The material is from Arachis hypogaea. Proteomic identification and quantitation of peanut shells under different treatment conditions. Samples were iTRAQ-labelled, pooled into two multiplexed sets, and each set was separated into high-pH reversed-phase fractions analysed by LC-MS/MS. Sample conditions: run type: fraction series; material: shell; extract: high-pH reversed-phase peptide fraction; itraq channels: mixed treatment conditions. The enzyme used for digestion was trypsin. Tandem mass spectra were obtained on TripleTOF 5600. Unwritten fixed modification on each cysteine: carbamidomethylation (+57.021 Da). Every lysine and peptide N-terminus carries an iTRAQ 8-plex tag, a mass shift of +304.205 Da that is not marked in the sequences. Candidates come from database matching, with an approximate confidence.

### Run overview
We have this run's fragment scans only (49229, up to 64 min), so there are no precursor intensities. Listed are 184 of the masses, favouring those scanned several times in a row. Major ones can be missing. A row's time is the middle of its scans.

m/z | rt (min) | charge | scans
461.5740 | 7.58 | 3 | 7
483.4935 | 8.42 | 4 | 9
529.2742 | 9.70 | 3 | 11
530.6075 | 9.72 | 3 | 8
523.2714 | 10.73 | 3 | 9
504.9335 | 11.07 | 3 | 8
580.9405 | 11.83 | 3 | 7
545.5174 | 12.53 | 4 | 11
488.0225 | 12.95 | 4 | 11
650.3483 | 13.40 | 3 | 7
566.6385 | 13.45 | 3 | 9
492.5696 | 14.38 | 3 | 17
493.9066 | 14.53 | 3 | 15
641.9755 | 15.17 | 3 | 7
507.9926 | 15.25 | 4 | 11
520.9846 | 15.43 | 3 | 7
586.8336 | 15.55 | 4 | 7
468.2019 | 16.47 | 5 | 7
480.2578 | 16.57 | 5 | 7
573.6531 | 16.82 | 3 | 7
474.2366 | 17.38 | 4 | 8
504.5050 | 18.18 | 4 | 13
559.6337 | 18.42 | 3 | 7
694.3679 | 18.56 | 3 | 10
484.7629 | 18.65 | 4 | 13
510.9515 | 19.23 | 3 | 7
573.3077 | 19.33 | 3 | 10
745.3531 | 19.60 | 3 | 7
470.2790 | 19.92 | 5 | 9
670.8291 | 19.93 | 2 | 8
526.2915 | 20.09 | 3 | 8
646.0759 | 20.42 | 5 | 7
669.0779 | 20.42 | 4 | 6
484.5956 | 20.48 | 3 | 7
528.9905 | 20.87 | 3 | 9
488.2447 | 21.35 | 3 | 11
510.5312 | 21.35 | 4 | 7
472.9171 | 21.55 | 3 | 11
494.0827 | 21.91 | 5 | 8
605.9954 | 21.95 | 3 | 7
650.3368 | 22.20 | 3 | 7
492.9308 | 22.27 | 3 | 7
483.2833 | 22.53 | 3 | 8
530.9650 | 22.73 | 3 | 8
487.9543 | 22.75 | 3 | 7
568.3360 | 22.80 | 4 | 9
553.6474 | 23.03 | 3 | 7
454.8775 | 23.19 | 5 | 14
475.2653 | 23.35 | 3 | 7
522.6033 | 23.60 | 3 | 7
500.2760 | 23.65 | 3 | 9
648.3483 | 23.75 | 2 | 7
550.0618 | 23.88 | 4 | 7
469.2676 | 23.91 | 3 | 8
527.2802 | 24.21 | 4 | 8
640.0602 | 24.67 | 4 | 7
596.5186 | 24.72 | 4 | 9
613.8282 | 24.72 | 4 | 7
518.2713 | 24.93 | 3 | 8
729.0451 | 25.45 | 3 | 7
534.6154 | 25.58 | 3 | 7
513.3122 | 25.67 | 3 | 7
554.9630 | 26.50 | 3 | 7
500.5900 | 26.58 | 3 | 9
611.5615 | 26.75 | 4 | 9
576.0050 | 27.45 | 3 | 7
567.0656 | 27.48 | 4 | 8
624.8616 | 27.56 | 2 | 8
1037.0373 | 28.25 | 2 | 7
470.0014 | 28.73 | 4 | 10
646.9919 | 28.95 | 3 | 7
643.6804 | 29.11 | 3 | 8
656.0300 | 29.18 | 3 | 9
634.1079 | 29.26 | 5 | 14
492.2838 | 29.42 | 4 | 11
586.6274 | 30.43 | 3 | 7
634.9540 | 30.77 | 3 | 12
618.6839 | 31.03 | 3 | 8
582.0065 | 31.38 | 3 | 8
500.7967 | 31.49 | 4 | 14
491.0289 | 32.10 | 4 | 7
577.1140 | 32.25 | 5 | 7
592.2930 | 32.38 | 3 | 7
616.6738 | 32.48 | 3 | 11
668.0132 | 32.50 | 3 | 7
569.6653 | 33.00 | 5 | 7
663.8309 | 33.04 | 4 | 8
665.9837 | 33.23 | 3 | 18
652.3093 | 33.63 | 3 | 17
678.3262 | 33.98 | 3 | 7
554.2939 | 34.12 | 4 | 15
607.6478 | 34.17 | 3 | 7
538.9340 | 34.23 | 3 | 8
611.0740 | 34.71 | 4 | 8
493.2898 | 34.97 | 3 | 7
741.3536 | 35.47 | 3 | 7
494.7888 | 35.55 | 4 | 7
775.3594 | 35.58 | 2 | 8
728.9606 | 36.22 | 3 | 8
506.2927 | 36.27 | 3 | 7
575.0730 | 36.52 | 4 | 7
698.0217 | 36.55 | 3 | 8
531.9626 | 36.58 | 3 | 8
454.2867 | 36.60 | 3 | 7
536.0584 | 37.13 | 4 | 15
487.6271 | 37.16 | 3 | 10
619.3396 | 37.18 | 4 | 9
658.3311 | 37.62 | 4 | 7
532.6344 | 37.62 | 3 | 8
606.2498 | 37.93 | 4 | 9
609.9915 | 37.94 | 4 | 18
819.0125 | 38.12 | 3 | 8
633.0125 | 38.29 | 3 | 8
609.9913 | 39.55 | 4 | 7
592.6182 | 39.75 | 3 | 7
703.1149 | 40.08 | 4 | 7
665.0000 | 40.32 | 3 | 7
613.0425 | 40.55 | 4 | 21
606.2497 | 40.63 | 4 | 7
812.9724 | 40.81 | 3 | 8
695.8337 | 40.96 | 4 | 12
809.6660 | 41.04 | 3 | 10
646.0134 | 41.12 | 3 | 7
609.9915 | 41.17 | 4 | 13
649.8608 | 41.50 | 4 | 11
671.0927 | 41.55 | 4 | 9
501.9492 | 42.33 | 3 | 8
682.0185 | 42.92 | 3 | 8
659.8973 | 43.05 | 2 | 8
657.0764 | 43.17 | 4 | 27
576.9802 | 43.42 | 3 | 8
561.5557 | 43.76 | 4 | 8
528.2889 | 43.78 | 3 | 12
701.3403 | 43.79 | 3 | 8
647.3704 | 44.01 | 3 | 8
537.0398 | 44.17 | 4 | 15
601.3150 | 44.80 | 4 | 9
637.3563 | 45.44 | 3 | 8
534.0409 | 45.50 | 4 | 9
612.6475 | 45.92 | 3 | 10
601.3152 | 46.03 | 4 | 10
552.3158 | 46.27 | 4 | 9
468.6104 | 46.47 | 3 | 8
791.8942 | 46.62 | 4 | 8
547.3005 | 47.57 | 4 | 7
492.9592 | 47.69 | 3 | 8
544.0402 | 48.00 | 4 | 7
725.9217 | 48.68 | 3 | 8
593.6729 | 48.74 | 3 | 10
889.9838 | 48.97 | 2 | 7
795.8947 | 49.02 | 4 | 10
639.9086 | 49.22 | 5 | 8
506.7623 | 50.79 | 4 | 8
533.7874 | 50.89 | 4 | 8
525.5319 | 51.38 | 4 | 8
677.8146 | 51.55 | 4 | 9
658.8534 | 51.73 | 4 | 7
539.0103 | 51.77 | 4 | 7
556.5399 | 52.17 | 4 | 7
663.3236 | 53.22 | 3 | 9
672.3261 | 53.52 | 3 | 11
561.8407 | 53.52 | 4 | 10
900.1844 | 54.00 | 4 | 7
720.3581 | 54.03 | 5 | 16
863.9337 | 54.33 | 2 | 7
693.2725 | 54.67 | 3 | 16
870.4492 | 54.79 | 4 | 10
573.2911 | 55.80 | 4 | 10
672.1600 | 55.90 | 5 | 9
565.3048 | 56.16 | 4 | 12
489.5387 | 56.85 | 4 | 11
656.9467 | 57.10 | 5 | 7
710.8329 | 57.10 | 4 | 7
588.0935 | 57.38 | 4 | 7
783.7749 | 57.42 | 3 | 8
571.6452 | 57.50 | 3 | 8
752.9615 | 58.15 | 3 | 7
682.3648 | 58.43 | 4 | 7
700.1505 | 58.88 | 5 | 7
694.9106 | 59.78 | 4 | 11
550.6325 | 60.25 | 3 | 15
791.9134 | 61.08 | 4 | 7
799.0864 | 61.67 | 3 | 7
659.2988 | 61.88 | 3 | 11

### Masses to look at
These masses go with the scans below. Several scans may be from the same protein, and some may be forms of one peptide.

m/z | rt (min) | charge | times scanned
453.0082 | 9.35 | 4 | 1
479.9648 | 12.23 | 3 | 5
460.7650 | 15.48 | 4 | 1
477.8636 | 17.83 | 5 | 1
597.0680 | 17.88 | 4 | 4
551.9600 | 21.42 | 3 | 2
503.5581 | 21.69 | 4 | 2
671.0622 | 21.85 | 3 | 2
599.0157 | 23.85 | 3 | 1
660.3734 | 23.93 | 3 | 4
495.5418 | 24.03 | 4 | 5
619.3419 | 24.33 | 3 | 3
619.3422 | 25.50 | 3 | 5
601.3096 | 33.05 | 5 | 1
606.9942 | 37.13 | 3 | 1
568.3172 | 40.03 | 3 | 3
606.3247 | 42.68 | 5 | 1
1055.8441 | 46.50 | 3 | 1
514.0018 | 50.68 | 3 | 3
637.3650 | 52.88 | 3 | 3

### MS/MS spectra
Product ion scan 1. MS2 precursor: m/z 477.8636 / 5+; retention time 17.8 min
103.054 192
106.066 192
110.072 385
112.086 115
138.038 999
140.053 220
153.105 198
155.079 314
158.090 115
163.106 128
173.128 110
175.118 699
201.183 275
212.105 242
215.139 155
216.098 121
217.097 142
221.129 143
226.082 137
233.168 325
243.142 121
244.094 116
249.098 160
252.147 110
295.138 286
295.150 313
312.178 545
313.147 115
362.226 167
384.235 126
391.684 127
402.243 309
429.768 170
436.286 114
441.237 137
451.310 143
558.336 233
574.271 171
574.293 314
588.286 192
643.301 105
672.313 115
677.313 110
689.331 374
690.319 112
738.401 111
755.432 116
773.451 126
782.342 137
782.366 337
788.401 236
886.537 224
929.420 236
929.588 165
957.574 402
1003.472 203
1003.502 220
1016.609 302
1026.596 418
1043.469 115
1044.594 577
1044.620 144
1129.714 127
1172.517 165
Candidate sequences:
1. GGRPTLASLQPGGTVTFEHR 99%
Explained peaks:
y1	175.118
y2	312.178
y4	588.286
y5	689.331
y6	788.401
y9	1003.502
b1	362.226
b5	773.451
b6	886.537
b7	957.574
b8	1044.620
y1-17	158.090
y2-17	295.150
y3-18^2+	212.105
y5-17	672.313
b3-17	558.336
b5-18	755.432
b8-18	1026.596
a7	929.588
a8	1016.609
GGT internal	216.098
PGGT internal	313.147
H immonium	110.072
R-17 immonium	112.086

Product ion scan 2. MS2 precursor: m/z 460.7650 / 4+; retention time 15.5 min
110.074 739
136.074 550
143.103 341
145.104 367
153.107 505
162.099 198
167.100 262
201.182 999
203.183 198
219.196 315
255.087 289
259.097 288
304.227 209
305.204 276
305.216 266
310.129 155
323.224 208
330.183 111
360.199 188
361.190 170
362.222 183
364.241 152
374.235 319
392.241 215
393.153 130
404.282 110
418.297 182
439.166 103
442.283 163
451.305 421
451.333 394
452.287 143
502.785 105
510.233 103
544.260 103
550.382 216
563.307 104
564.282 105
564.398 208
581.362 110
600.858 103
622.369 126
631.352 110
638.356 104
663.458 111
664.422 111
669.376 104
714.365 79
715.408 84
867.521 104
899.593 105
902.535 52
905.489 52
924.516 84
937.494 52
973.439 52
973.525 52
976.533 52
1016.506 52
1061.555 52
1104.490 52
Candidate sequences: not identified

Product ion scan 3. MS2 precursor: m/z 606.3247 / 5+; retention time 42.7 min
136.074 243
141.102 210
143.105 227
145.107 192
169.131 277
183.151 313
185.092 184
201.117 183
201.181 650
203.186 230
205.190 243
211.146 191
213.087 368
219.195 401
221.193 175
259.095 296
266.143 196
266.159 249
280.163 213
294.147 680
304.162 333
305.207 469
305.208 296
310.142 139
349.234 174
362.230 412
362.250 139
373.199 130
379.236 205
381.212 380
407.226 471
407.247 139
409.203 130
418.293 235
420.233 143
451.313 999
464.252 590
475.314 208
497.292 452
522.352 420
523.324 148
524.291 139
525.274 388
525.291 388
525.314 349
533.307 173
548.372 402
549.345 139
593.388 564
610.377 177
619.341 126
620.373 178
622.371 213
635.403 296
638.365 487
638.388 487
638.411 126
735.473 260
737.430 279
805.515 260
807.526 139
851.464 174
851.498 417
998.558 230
Candidate sequences:
1. GYLVNFGQSSGTPDPVPLSTLAAK 90%
Explained peaks:
y1	451.313
y2	522.352
y3	593.388
y5	807.526
b1	362.230
b2	525.291
b3	638.388
b4	737.430
b5	851.498
b6	998.558
b3-18	620.373
a2	497.292
a3	610.377
PDP internal	310.142
STLA internal	373.199
PDPV internal	409.203
PDPVPL internal	619.341
Y immonium	136.074
intact tag	305.208

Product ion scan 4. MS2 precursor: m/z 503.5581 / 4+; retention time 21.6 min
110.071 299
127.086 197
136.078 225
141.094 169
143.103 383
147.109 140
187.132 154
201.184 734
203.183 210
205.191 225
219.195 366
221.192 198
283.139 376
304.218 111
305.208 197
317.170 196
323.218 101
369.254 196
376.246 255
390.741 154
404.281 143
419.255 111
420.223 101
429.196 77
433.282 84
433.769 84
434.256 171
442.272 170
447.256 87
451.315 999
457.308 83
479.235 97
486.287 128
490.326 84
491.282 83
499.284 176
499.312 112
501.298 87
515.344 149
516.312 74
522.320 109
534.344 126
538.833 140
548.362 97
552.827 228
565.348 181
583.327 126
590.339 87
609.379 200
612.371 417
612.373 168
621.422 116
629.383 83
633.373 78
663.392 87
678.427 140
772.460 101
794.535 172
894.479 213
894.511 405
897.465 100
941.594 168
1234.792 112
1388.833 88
Candidate sequences:
1. HGLPANIVVQLNK 99%
Explained peaks:
y1	451.315
y2	565.348
y3	678.427
b1	442.272
b2	499.284
b3	612.373
b5^2+	390.741
b6	894.511
b12-17^2+	772.460
parent-17^4+	499.312
PAN internal	283.139
H immonium	110.071
intact tag	305.208

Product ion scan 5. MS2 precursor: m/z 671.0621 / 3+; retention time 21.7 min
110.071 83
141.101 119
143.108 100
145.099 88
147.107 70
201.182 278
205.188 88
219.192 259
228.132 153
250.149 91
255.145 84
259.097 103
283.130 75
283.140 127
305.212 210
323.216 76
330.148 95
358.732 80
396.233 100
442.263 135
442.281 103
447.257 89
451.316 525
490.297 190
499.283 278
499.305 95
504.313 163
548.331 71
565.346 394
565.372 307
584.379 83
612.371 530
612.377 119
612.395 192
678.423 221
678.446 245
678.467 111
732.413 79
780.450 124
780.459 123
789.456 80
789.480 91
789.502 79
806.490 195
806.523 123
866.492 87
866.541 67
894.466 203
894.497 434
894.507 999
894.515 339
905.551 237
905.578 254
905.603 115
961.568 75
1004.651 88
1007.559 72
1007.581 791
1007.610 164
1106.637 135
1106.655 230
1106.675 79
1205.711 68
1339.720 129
The same neutral mass as scan 4, at another charge and at about the same time. Shared peaks include scan 4's b1, b2, b3, b6 and y1.
Candidate sequences:
1. HGLPANIVVQLNK 99%
Explained peaks:
y1	451.316
y2	565.372
y3	678.446
y4	806.490
y5	905.578
y6	1004.651
b1	442.263
b2	499.283
b2^2+	250.149
b3	612.377
b5	780.459
b6	894.507
b7	1007.581
b7^2+	504.313
b8	1106.655
b9	1205.711
y2-17	548.331
y4-17	789.480
a3	584.379
NI internal	228.132
PAN internal	283.140
H immonium	110.071
intact tag	305.212

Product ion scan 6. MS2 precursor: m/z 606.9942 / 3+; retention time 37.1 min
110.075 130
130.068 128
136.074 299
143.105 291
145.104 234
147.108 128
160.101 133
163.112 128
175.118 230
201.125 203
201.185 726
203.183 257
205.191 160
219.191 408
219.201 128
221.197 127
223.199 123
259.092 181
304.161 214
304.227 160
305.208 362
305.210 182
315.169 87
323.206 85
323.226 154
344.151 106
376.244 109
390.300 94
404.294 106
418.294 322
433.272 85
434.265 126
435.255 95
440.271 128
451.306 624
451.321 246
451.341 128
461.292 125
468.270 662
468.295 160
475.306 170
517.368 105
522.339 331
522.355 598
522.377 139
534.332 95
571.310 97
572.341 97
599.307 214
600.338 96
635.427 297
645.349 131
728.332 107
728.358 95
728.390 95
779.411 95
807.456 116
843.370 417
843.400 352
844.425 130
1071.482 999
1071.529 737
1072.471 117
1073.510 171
Candidate sequences:
1. YMEDIDLIAK 99%
Explained peaks:
y1	451.321
y2	522.355
y3	635.427
b1	468.270
b2	599.307
b3	728.358
b4	843.400
b6	1071.482
a1	440.271
a2	571.310
Y immonium	136.074
intact tag	305.210
b6 iso1	1072.471

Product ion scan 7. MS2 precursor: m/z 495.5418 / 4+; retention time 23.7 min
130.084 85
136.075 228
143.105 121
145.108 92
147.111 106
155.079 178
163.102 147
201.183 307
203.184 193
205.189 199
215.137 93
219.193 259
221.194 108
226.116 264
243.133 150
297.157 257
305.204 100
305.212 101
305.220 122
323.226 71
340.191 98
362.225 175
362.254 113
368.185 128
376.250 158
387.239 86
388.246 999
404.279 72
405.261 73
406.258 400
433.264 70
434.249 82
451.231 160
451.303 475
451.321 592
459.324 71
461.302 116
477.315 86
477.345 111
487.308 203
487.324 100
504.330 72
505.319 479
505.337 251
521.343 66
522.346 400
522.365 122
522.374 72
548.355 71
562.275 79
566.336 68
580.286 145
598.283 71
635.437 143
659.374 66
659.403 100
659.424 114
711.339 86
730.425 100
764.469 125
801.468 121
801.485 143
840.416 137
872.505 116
Candidate sequences:
1. TVPGAAATEIELAK 99%
Explained peaks:
y1	451.321
y2	522.346
y3	635.437
y4	764.469
b1	406.258
b2	505.337
b4	659.403
b5	730.425
b6	801.485
b7	872.505
b2-18	487.324
a2	477.345
PGA internal	226.116
PGAA internal	297.157
PGAAA internal	368.185
intact tag	305.212

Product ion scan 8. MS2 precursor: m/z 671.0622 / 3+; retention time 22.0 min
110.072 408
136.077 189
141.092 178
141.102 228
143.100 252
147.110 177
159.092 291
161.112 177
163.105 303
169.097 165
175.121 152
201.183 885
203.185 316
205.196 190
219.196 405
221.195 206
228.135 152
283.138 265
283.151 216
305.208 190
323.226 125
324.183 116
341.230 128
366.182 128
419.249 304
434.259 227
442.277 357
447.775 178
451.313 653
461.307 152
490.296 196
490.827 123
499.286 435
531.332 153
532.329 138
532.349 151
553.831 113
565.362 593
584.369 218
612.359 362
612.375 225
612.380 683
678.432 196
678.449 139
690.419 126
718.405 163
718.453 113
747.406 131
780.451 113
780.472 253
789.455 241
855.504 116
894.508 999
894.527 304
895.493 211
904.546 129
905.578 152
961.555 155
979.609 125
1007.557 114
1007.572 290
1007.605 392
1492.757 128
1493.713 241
Same precursor as scan 5 and at about the same time. Recurring here: scan 5's b2, b3, b5, b6, y1, y2, y3 and y5.
Candidate sequences:
1. HGLPANIVVQLNK 99%
Explained peaks:
y1	451.313
y2	565.362
y3	678.449
y5	905.578
b1	442.277
b2	499.286
b3	612.375
b5	780.472
b6	894.508
b6^2+	447.775
b7	1007.605
b8^2+	553.831
y4-17	789.455
a3	584.369
a7	979.609
PAN internal	283.138
H immonium	110.072
intact tag	305.208

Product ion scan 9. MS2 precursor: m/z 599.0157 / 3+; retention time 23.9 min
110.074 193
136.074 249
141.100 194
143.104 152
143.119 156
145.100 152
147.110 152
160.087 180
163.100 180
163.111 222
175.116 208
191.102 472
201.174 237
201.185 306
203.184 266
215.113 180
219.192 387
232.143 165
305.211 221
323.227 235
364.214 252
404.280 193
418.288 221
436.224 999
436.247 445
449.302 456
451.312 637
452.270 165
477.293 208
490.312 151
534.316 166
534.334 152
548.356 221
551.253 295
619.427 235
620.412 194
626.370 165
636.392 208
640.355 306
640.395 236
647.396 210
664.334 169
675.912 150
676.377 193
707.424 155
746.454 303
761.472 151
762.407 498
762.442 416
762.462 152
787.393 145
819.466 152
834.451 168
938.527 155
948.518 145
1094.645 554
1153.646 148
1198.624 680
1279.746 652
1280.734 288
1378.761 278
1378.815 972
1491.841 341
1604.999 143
Candidate sequences:
1. IKEN(deam)GGAVLLTA 98%
Explained peaks:
y2	191.102
b1	418.288
b3^2+	490.312
b4	1094.645
b7	1279.746
b7^2+	640.395
b8	1378.815
b9	1491.841
b9^2+	746.454
b10	1604.999
y7-18	626.370
intact tag	305.211
b7 iso1	1280.734

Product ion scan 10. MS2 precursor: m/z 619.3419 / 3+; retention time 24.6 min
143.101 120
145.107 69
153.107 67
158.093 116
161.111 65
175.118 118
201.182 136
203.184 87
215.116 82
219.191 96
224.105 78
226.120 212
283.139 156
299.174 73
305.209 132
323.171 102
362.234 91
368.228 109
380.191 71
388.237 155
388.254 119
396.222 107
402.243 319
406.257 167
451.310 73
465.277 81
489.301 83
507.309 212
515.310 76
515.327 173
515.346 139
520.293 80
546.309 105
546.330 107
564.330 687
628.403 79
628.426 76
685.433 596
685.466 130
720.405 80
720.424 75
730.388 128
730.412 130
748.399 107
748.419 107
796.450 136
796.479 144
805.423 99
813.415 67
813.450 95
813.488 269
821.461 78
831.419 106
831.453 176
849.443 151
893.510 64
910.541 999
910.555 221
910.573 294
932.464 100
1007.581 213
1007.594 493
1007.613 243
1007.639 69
Candidate sequences:
1. TTGPSTPPQGLLGLGR 99%
Explained peaks:
y1	175.118
y4	402.243
y5	515.327
y6	628.403
y7	685.433
y8	813.488
y9	910.541
y10	1007.594
b1	406.257
b2	507.309
b3	564.330
b5	748.419
b6	849.443
y1-17	158.093
y2-17	215.116
y8-17	796.450
y9-17	893.510
b2-18	489.301
b3-18	546.309
b5-18	730.412
b6-18	831.453
a5	720.424
a6	821.461
PQ internal	226.120
PQG internal	283.139
QGL internal	299.174
PPQ internal	323.171
PPQG internal	380.191
PQGL internal	396.222
intact tag	305.209

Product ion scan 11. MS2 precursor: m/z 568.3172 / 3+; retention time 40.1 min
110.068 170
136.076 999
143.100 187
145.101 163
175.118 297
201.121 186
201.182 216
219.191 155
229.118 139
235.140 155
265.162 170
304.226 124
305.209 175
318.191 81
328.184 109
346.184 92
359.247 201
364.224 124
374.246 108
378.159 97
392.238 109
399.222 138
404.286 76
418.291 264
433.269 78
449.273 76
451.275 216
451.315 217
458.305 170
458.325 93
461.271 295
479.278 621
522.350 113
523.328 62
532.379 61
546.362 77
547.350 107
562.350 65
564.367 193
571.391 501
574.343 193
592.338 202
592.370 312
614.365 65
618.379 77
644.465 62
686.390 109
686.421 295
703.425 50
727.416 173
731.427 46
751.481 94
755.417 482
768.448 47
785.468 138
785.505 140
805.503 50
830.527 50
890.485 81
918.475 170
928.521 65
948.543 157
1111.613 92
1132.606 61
Candidate sequences:
1. SSLYYVN(deam)LVAIR 99%
Explained peaks:
y1	175.118
y3	359.247
y4	458.305
y5	571.391
y6	686.421
y7	785.505
y8	948.543
y9	1111.613
b1	392.238
b2	479.278
b3	592.370
b4	755.417
b5	918.475
b7	1132.606
y7-17	768.448
b2-18	461.271
b3-18	574.343
a2	451.275
a3	564.367
a5	890.485
SL internal	201.121
N(deam)L internal	229.118
VN(deam)L internal	328.184
YVN(deam) internal	378.159
N(deam)LVA internal	399.222
Y immonium	136.076
intact tag	305.209

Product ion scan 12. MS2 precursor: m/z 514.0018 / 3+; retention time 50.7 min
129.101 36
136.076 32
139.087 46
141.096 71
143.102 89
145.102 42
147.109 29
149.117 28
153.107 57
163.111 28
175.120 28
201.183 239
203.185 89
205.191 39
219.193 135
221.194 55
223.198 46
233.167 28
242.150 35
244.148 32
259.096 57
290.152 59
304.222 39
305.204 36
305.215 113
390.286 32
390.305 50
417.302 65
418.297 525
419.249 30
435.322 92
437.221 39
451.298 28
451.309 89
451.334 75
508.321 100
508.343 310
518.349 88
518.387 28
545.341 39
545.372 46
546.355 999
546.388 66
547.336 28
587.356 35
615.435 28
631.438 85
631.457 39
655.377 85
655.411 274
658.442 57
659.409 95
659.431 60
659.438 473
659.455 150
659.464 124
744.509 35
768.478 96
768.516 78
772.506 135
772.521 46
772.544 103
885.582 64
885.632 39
Candidate sequences:
1. LQLILFGK 70%
2. LQLLLFGK 30%
Explained peaks (first sequence):
y1	451.309
y2	508.343
y3	655.411
y4	768.478
b1	418.297
b2	546.355
b3	659.438
b4	772.521
b5	885.632
a1	390.305
a2	518.349
a3	631.438
parent-17^3+	508.321
QL internal	242.150
intact tag	305.215

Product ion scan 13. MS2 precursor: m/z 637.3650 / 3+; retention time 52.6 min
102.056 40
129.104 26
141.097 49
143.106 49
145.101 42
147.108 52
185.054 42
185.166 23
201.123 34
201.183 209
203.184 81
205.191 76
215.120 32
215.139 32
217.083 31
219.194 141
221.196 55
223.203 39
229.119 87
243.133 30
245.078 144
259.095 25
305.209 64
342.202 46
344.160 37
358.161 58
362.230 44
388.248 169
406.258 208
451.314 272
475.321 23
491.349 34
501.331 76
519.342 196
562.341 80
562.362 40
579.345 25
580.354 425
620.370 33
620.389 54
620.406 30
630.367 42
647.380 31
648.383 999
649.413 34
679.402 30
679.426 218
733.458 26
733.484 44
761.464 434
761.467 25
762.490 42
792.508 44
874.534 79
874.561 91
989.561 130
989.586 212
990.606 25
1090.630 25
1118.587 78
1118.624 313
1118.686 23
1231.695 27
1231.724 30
Candidate sequences:
1. TIEILDELVEK 99%
Explained peaks:
y1	451.314
y2	580.354
y3	679.426
y4	792.508
b1	406.258
b2	519.342
b3	648.383
b4	761.467
b5	874.561
b6	989.586
b7	1118.624
b8	1231.695
y2-18	562.341
y4-17^2+	388.248
b2-18	501.331
b3-18	630.367
a2	491.349
a3	620.389
a7	1090.630
LD-28 internal	201.123
IE-28 internal	215.139
DE-28 internal	217.083
LD internal	229.119
IE internal	243.133
DE internal	245.078
ILD internal	342.202
LDE internal	358.161
E immonium	102.056
intact tag	305.209
b6 iso1	990.606

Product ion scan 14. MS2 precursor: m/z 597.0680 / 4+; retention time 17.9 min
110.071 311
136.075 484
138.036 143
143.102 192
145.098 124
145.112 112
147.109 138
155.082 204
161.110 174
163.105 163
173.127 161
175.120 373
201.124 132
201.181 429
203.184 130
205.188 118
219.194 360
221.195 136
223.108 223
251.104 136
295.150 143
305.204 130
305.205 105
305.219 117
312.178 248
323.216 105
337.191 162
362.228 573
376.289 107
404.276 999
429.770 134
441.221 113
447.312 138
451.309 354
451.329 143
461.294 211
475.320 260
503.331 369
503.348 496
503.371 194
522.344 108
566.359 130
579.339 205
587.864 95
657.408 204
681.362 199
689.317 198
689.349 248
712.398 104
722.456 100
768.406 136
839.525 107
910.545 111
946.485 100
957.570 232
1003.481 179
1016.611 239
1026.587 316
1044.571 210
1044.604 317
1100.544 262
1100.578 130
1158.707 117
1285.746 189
The same neutral mass as scan 1, at another charge and at about the same time. The peaks in common include scan 1's b1, b7, b8, y1, y2 and y9.
Candidate sequences:
1. GGRPTLASLQPGGTVTFEHR 99%
Explained peaks:
y1	175.120
y2	312.178
y3	441.221
y5	689.349
y8	946.485
y9	1003.481
y10	1100.544
b1	362.228
b7	957.570
b8	1044.604
b9^2+	579.339
b10	1285.746
y2-17	295.150
b8-18	1026.587
a8	1016.611
H immonium	110.071

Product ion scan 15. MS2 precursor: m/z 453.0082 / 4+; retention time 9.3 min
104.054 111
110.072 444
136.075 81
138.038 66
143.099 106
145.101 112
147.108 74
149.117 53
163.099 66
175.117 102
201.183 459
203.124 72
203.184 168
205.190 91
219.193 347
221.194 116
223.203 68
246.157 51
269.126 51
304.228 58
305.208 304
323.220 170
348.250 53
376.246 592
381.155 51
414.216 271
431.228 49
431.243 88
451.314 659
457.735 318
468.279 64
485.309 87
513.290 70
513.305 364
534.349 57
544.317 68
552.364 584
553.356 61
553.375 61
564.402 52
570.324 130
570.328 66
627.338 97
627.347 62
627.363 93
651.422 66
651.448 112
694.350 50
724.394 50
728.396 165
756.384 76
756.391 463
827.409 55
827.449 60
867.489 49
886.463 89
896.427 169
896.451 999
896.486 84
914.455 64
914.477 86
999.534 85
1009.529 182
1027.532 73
Candidate sequences:
1. AHGGEASIMVTK 99%
Explained peaks:
y1	451.314
y2	552.364
y3	651.422
b1	376.246
b2	513.305
b3	570.328
b4	627.347
b5	756.391
b6^2+	414.216
b7	914.455
b7^2+	457.735
b8	1027.532
y2-18	534.349
b7-18	896.451
b8-18	1009.529
a1	348.250
a2	485.309
a5	728.396
a7	886.463
a8	999.534
HGGE internal	381.155
SIMV internal	431.228
M immonium	104.054
H immonium	110.072
intact tag	305.208
y2 iso1	553.375

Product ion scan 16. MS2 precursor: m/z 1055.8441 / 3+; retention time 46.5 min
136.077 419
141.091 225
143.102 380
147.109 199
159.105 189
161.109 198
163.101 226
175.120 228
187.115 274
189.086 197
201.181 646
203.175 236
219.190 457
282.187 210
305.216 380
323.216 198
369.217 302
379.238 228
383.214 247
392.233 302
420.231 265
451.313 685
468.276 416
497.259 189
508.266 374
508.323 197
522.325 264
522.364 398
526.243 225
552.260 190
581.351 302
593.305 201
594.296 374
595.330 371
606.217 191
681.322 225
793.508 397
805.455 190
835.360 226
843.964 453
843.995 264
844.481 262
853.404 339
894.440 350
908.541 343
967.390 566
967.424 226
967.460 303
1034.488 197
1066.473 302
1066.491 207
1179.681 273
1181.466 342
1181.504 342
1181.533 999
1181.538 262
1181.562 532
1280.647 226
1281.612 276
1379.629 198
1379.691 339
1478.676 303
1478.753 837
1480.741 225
Candidate sequences: unassigned

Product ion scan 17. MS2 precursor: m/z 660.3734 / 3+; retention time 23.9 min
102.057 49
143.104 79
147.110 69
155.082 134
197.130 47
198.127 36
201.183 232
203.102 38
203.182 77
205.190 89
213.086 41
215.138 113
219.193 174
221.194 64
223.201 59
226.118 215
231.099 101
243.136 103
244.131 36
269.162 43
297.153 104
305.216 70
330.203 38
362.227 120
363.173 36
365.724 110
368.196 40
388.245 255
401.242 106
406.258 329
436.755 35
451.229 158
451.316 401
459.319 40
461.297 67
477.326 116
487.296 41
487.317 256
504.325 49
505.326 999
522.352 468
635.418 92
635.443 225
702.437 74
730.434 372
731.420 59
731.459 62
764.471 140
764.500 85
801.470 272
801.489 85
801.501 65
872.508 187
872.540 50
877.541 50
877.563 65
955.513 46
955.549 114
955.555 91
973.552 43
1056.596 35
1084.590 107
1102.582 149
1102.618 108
Same neutral mass as scan 7, in a different charge state and at about the same time. Recurring here: scan 7's b2, b5, b6, b7, y1, y2, y3 and y4.
Candidate sequences:
1. TVPGAAATEIELAK 99%
Explained peaks:
y1	451.316
y2	522.352
y3	635.443
y4	764.471
y5	877.563
b1	406.258
b2	505.326
b5	730.434
b6	801.470
b7	872.508
b8	973.552
b9	1102.582
b2-18	487.317
b8-18	955.549
b9-18	1084.590
a2	477.326
a5	702.437
PG internal	155.082
VP internal	197.130
TE-28 internal	203.102
TE-18 internal	213.086
EI-28 internal	215.138
PGA internal	226.118
TE internal	231.099
EI internal	243.136
AAT internal	244.131
PGAA internal	297.153
PGAAA internal	368.196
E immonium	102.057
intact tag	305.216

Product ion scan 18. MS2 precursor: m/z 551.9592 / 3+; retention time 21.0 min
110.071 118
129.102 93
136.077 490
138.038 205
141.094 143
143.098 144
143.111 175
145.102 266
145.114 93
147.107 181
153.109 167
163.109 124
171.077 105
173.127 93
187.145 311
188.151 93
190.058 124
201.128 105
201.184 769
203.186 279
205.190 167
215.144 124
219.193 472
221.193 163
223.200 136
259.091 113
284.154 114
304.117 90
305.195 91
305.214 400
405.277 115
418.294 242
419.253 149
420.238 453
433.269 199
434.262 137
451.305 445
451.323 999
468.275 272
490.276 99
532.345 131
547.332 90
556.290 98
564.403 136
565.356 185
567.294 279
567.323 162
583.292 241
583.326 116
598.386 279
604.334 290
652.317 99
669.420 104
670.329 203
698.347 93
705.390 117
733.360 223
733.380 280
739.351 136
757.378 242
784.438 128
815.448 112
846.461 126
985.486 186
Candidate sequences:
1. YN(deam)SSLDAFK 99%
Explained peaks:
y1	451.323
y2	598.386
y3	669.420
y4	784.438
b1	468.275
b2	583.292
b3	670.329
b4	757.378
b6	985.486
b3-18	652.317
b4-18	739.351
Y immonium	136.077
intact tag	305.214

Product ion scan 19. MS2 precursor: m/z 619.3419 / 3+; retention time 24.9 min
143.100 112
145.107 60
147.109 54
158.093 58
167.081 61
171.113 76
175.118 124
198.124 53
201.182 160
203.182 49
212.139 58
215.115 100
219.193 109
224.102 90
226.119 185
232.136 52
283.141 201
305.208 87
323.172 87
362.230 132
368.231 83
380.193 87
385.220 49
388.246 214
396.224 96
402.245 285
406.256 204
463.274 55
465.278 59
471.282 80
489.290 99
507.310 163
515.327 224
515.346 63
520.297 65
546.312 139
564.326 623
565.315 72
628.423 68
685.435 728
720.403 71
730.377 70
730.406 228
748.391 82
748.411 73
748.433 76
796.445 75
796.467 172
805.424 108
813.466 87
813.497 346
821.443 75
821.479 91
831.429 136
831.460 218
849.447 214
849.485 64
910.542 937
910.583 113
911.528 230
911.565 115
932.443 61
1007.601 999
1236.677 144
The same precursor as scan 10 and at about the same time. Shared peaks include scan 10's b6, y1, y4, y5, y7, y8, y9 and y10.
Candidate sequences:
1. TTGPSTPPQGLLGLGR 99%
Explained peaks:
y1	175.118
y2	232.136
y4	402.245
y5	515.327
y6	628.423
y7	685.435
y8	813.497
y9	910.542
y10	1007.601
b1	406.256
b2	507.310
b3	564.326
b5	748.411
b6	849.447
y1-17	158.093
y2-17	215.115
y4-17	385.220
y8-17	796.467
b2-18	489.290
b3-18	546.312
b5-18	730.406
b6-18	831.460
GL internal	171.113
PQ-28 internal	198.124
PQ internal	226.119
PQG internal	283.141
PPQ internal	323.172
PPQG internal	380.193
PQGL internal	396.224
intact tag	305.208

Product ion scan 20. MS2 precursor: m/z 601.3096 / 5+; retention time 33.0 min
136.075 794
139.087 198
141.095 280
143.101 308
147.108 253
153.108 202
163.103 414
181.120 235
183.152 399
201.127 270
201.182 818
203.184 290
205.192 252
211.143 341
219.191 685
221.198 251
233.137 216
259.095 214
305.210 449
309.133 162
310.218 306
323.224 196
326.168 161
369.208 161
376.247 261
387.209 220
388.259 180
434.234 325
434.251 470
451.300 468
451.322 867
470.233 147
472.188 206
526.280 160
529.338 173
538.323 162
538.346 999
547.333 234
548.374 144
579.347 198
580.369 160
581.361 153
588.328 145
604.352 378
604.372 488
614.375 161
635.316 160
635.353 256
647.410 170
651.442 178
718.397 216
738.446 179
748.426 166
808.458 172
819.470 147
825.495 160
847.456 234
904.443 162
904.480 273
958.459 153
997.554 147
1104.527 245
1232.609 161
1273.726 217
Candidate sequences:
1. ELGNEGAEQYDPLVVTSASSLSK 99%
Explained peaks:
y1	451.322
y2	538.346
y3	651.442
y4	738.446
y5	825.495
b1	434.251
b2	547.333
b3	604.352
b4	718.397
b5	847.456
b6	904.480
b8	1104.527
b9	1232.609
y5-17	808.458
b2-18	529.338
b7-17	958.459
DPL internal	326.168
Y immonium	136.075
intact tag	305.210

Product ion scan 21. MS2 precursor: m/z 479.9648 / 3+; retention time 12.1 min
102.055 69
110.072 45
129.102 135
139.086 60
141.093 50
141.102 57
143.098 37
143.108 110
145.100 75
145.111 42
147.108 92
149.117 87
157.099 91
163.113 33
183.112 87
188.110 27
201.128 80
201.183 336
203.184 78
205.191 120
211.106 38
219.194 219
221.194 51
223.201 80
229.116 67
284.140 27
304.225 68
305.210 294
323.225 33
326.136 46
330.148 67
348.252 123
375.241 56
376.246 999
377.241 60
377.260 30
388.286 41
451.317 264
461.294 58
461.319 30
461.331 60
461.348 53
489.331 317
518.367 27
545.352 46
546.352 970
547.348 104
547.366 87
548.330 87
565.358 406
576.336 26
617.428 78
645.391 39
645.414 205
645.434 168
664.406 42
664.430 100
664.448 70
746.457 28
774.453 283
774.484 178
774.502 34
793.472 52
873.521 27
Candidate sequences:
1. AIGVEVNK 99%
Explained peaks:
y1	451.317
y2	565.358
y3	664.430
y4	793.472
b1	376.246
b2	489.331
b3	546.352
b4	645.414
b5	774.453
b6	873.521
y2-18	547.348
y2-17	548.330
a1	348.252
a2	461.331
a3	518.367
a4	617.428
a5	746.457
GV-28 internal	129.102
GV internal	157.099
VE-18 internal	211.106
VE internal	229.116
E immonium	102.055
intact tag	305.210

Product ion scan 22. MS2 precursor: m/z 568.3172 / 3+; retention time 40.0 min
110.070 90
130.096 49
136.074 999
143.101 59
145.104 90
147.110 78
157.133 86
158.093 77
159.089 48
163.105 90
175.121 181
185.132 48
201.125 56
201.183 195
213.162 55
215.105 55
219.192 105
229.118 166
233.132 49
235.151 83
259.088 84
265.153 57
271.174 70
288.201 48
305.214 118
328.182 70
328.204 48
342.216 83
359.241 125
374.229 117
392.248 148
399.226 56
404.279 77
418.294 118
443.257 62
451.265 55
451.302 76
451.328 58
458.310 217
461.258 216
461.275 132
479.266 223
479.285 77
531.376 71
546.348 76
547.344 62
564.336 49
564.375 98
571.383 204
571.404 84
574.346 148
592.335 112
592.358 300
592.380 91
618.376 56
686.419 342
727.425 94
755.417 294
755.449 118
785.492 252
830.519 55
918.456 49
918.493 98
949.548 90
Same precursor as scan 11 and at about the same time. Shared peaks include scan 11's b4, b5, y1, y3, y4, y5, y6 and y7.
Candidate sequences:
1. SSLYYVN(deam)LVAIR 98%
Explained peaks:
y1	175.121
y2	288.201
y3	359.241
y4	458.310
y5	571.383
y6	686.419
y7	785.492
b1	392.248
b2	479.285
b3	592.358
b4	755.417
b5	918.493
y1-17	158.093
y2-17	271.174
y3-17	342.216
b2-18	461.258
b3-18	574.346
a2	451.265
a3	564.375
a4	727.425
AI-28 internal	157.133
AI internal	185.132
SL internal	201.125
LV internal	213.162
VN(deam) internal	215.105
N(deam)L internal	229.118
VN(deam)L internal	328.182
N(deam)LVA internal	399.226
Y immonium	136.074
intact tag	305.214

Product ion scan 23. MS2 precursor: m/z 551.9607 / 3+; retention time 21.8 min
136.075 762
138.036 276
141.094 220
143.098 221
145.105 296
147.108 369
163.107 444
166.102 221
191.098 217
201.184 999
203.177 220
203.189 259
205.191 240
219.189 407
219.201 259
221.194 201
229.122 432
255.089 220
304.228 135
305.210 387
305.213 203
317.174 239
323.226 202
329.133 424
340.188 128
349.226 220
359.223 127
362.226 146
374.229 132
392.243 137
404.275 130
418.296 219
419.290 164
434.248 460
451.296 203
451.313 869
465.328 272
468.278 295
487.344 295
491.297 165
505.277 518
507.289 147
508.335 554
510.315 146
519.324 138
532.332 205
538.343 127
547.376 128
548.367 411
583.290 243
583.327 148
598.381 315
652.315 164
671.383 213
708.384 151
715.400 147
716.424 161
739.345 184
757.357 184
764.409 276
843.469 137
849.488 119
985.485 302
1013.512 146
The same precursor as scan 18. Shared peaks include scan 18's b1, b2, b6, y1 and y2.
Candidate sequences:
1. YN(deam)SSLDAFK 99%
Explained peaks:
y1	451.313
y2	598.381
b1	468.278
b2	583.290
b4	757.357
b6	985.485
b3-18	652.315
b4-18	739.345
Y immonium	136.075
intact tag	305.210

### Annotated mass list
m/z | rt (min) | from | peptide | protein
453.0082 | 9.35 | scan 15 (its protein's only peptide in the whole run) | AHGGEASIMVTK | mannose-1-phosphate guanylyltransferase (A0A445DQQ8) (rests on one peptide)
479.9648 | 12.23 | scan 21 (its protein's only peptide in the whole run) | AIGVEVNK | 60S ribosomal protein (A0A444YI37) (rests on one peptide)
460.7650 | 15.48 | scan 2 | not assigned | -
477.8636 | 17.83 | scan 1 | GGRPTLASLQPGGTVTFEHR | Uncharacterized protein (A0A444Y8H9)
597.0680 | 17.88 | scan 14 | GGRPTLASLQPGGTVTFEHR | Uncharacterized protein (A0A444Y8H9)
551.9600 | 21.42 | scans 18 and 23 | YN(deam)SSLDAFK | ADP/ATP translocase (A0A444Y6B9)
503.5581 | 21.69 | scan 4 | HGLPANIVVQLNK | Uncharacterized protein (A0A444Y8H9)
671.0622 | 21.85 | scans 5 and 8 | HGLPANIVVQLNK | Uncharacterized protein (A0A444Y8H9)
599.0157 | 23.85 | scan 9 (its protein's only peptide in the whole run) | IKEN(deam)GGAVLLTA | Large ribosomal subunit protein uL15/eL18 domain-containing protein (A0A444ZVH7) (rests on one peptide)
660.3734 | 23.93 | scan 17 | TVPGAAATEIELAK | CCT-theta (A0A445B155)
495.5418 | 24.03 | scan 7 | TVPGAAATEIELAK | CCT-theta (A0A445B155)
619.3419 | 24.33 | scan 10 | TTGPSTPPQGLLGLGR | a variant or close relative of Peptidase A1 domain-containing protein (A0A445BZH4)
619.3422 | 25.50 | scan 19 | TTGPSTPPQGLLGLGR | a variant or close relative of Peptidase A1 domain-containing protein (A0A445BZH4)
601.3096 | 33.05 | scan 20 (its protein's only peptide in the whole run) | ELGNEGAEQYDPLVVTSASSLSK | Anamorsin homolog (A0A445E3L1) (rests on one peptide)
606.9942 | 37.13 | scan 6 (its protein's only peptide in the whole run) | YMEDIDLIAK | Beta-glucosidase (A0A444XZY0) (rests on one peptide)
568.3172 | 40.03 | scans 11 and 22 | SSLYYVN(deam)LVAIR | Peptidase A1 domain-containing protein (A0A445BZH4)
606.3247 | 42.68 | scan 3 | GYLVNFGQSSGTPDPVPLSTLAAK | Probable quinone oxidoreductase (A0A445C0E7)
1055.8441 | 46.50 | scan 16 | not assigned | -
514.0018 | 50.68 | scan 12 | LQLILFGK (I or L uncertain) | ADP/ATP translocase (A0A444Y6B9)
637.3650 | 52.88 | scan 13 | TIEILDELVEK | CCT-theta (A0A445B155)

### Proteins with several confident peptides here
- Scans 1, 4, 5, 8 and 14: 2 peptides of Uncharacterized protein (Ahy_B08g094224, A0A444Y8H9). These scans cover residues 575-587 and 890-909 of its 1308 residues.
- Scans 7, 13 and 17: 2 peptides of CCT-theta (Ahy_A10g046958, A0A445B155). These scans cover residues 140-150 and 412-425 of its 547 residues.
- Scans 10, 11, 19 and 22: 2 peptides of Peptidase A1 domain-containing protein (Ahy_A08g040544, A0A445BZH4) or of its close relatives.
- Scans 12, 18 and 23: 2 peptides of ADP/ATP translocase (Ahy_B08g093459, A0A444Y6B9). These scans cover residues 314-322 and 357-364 of its 371 residues.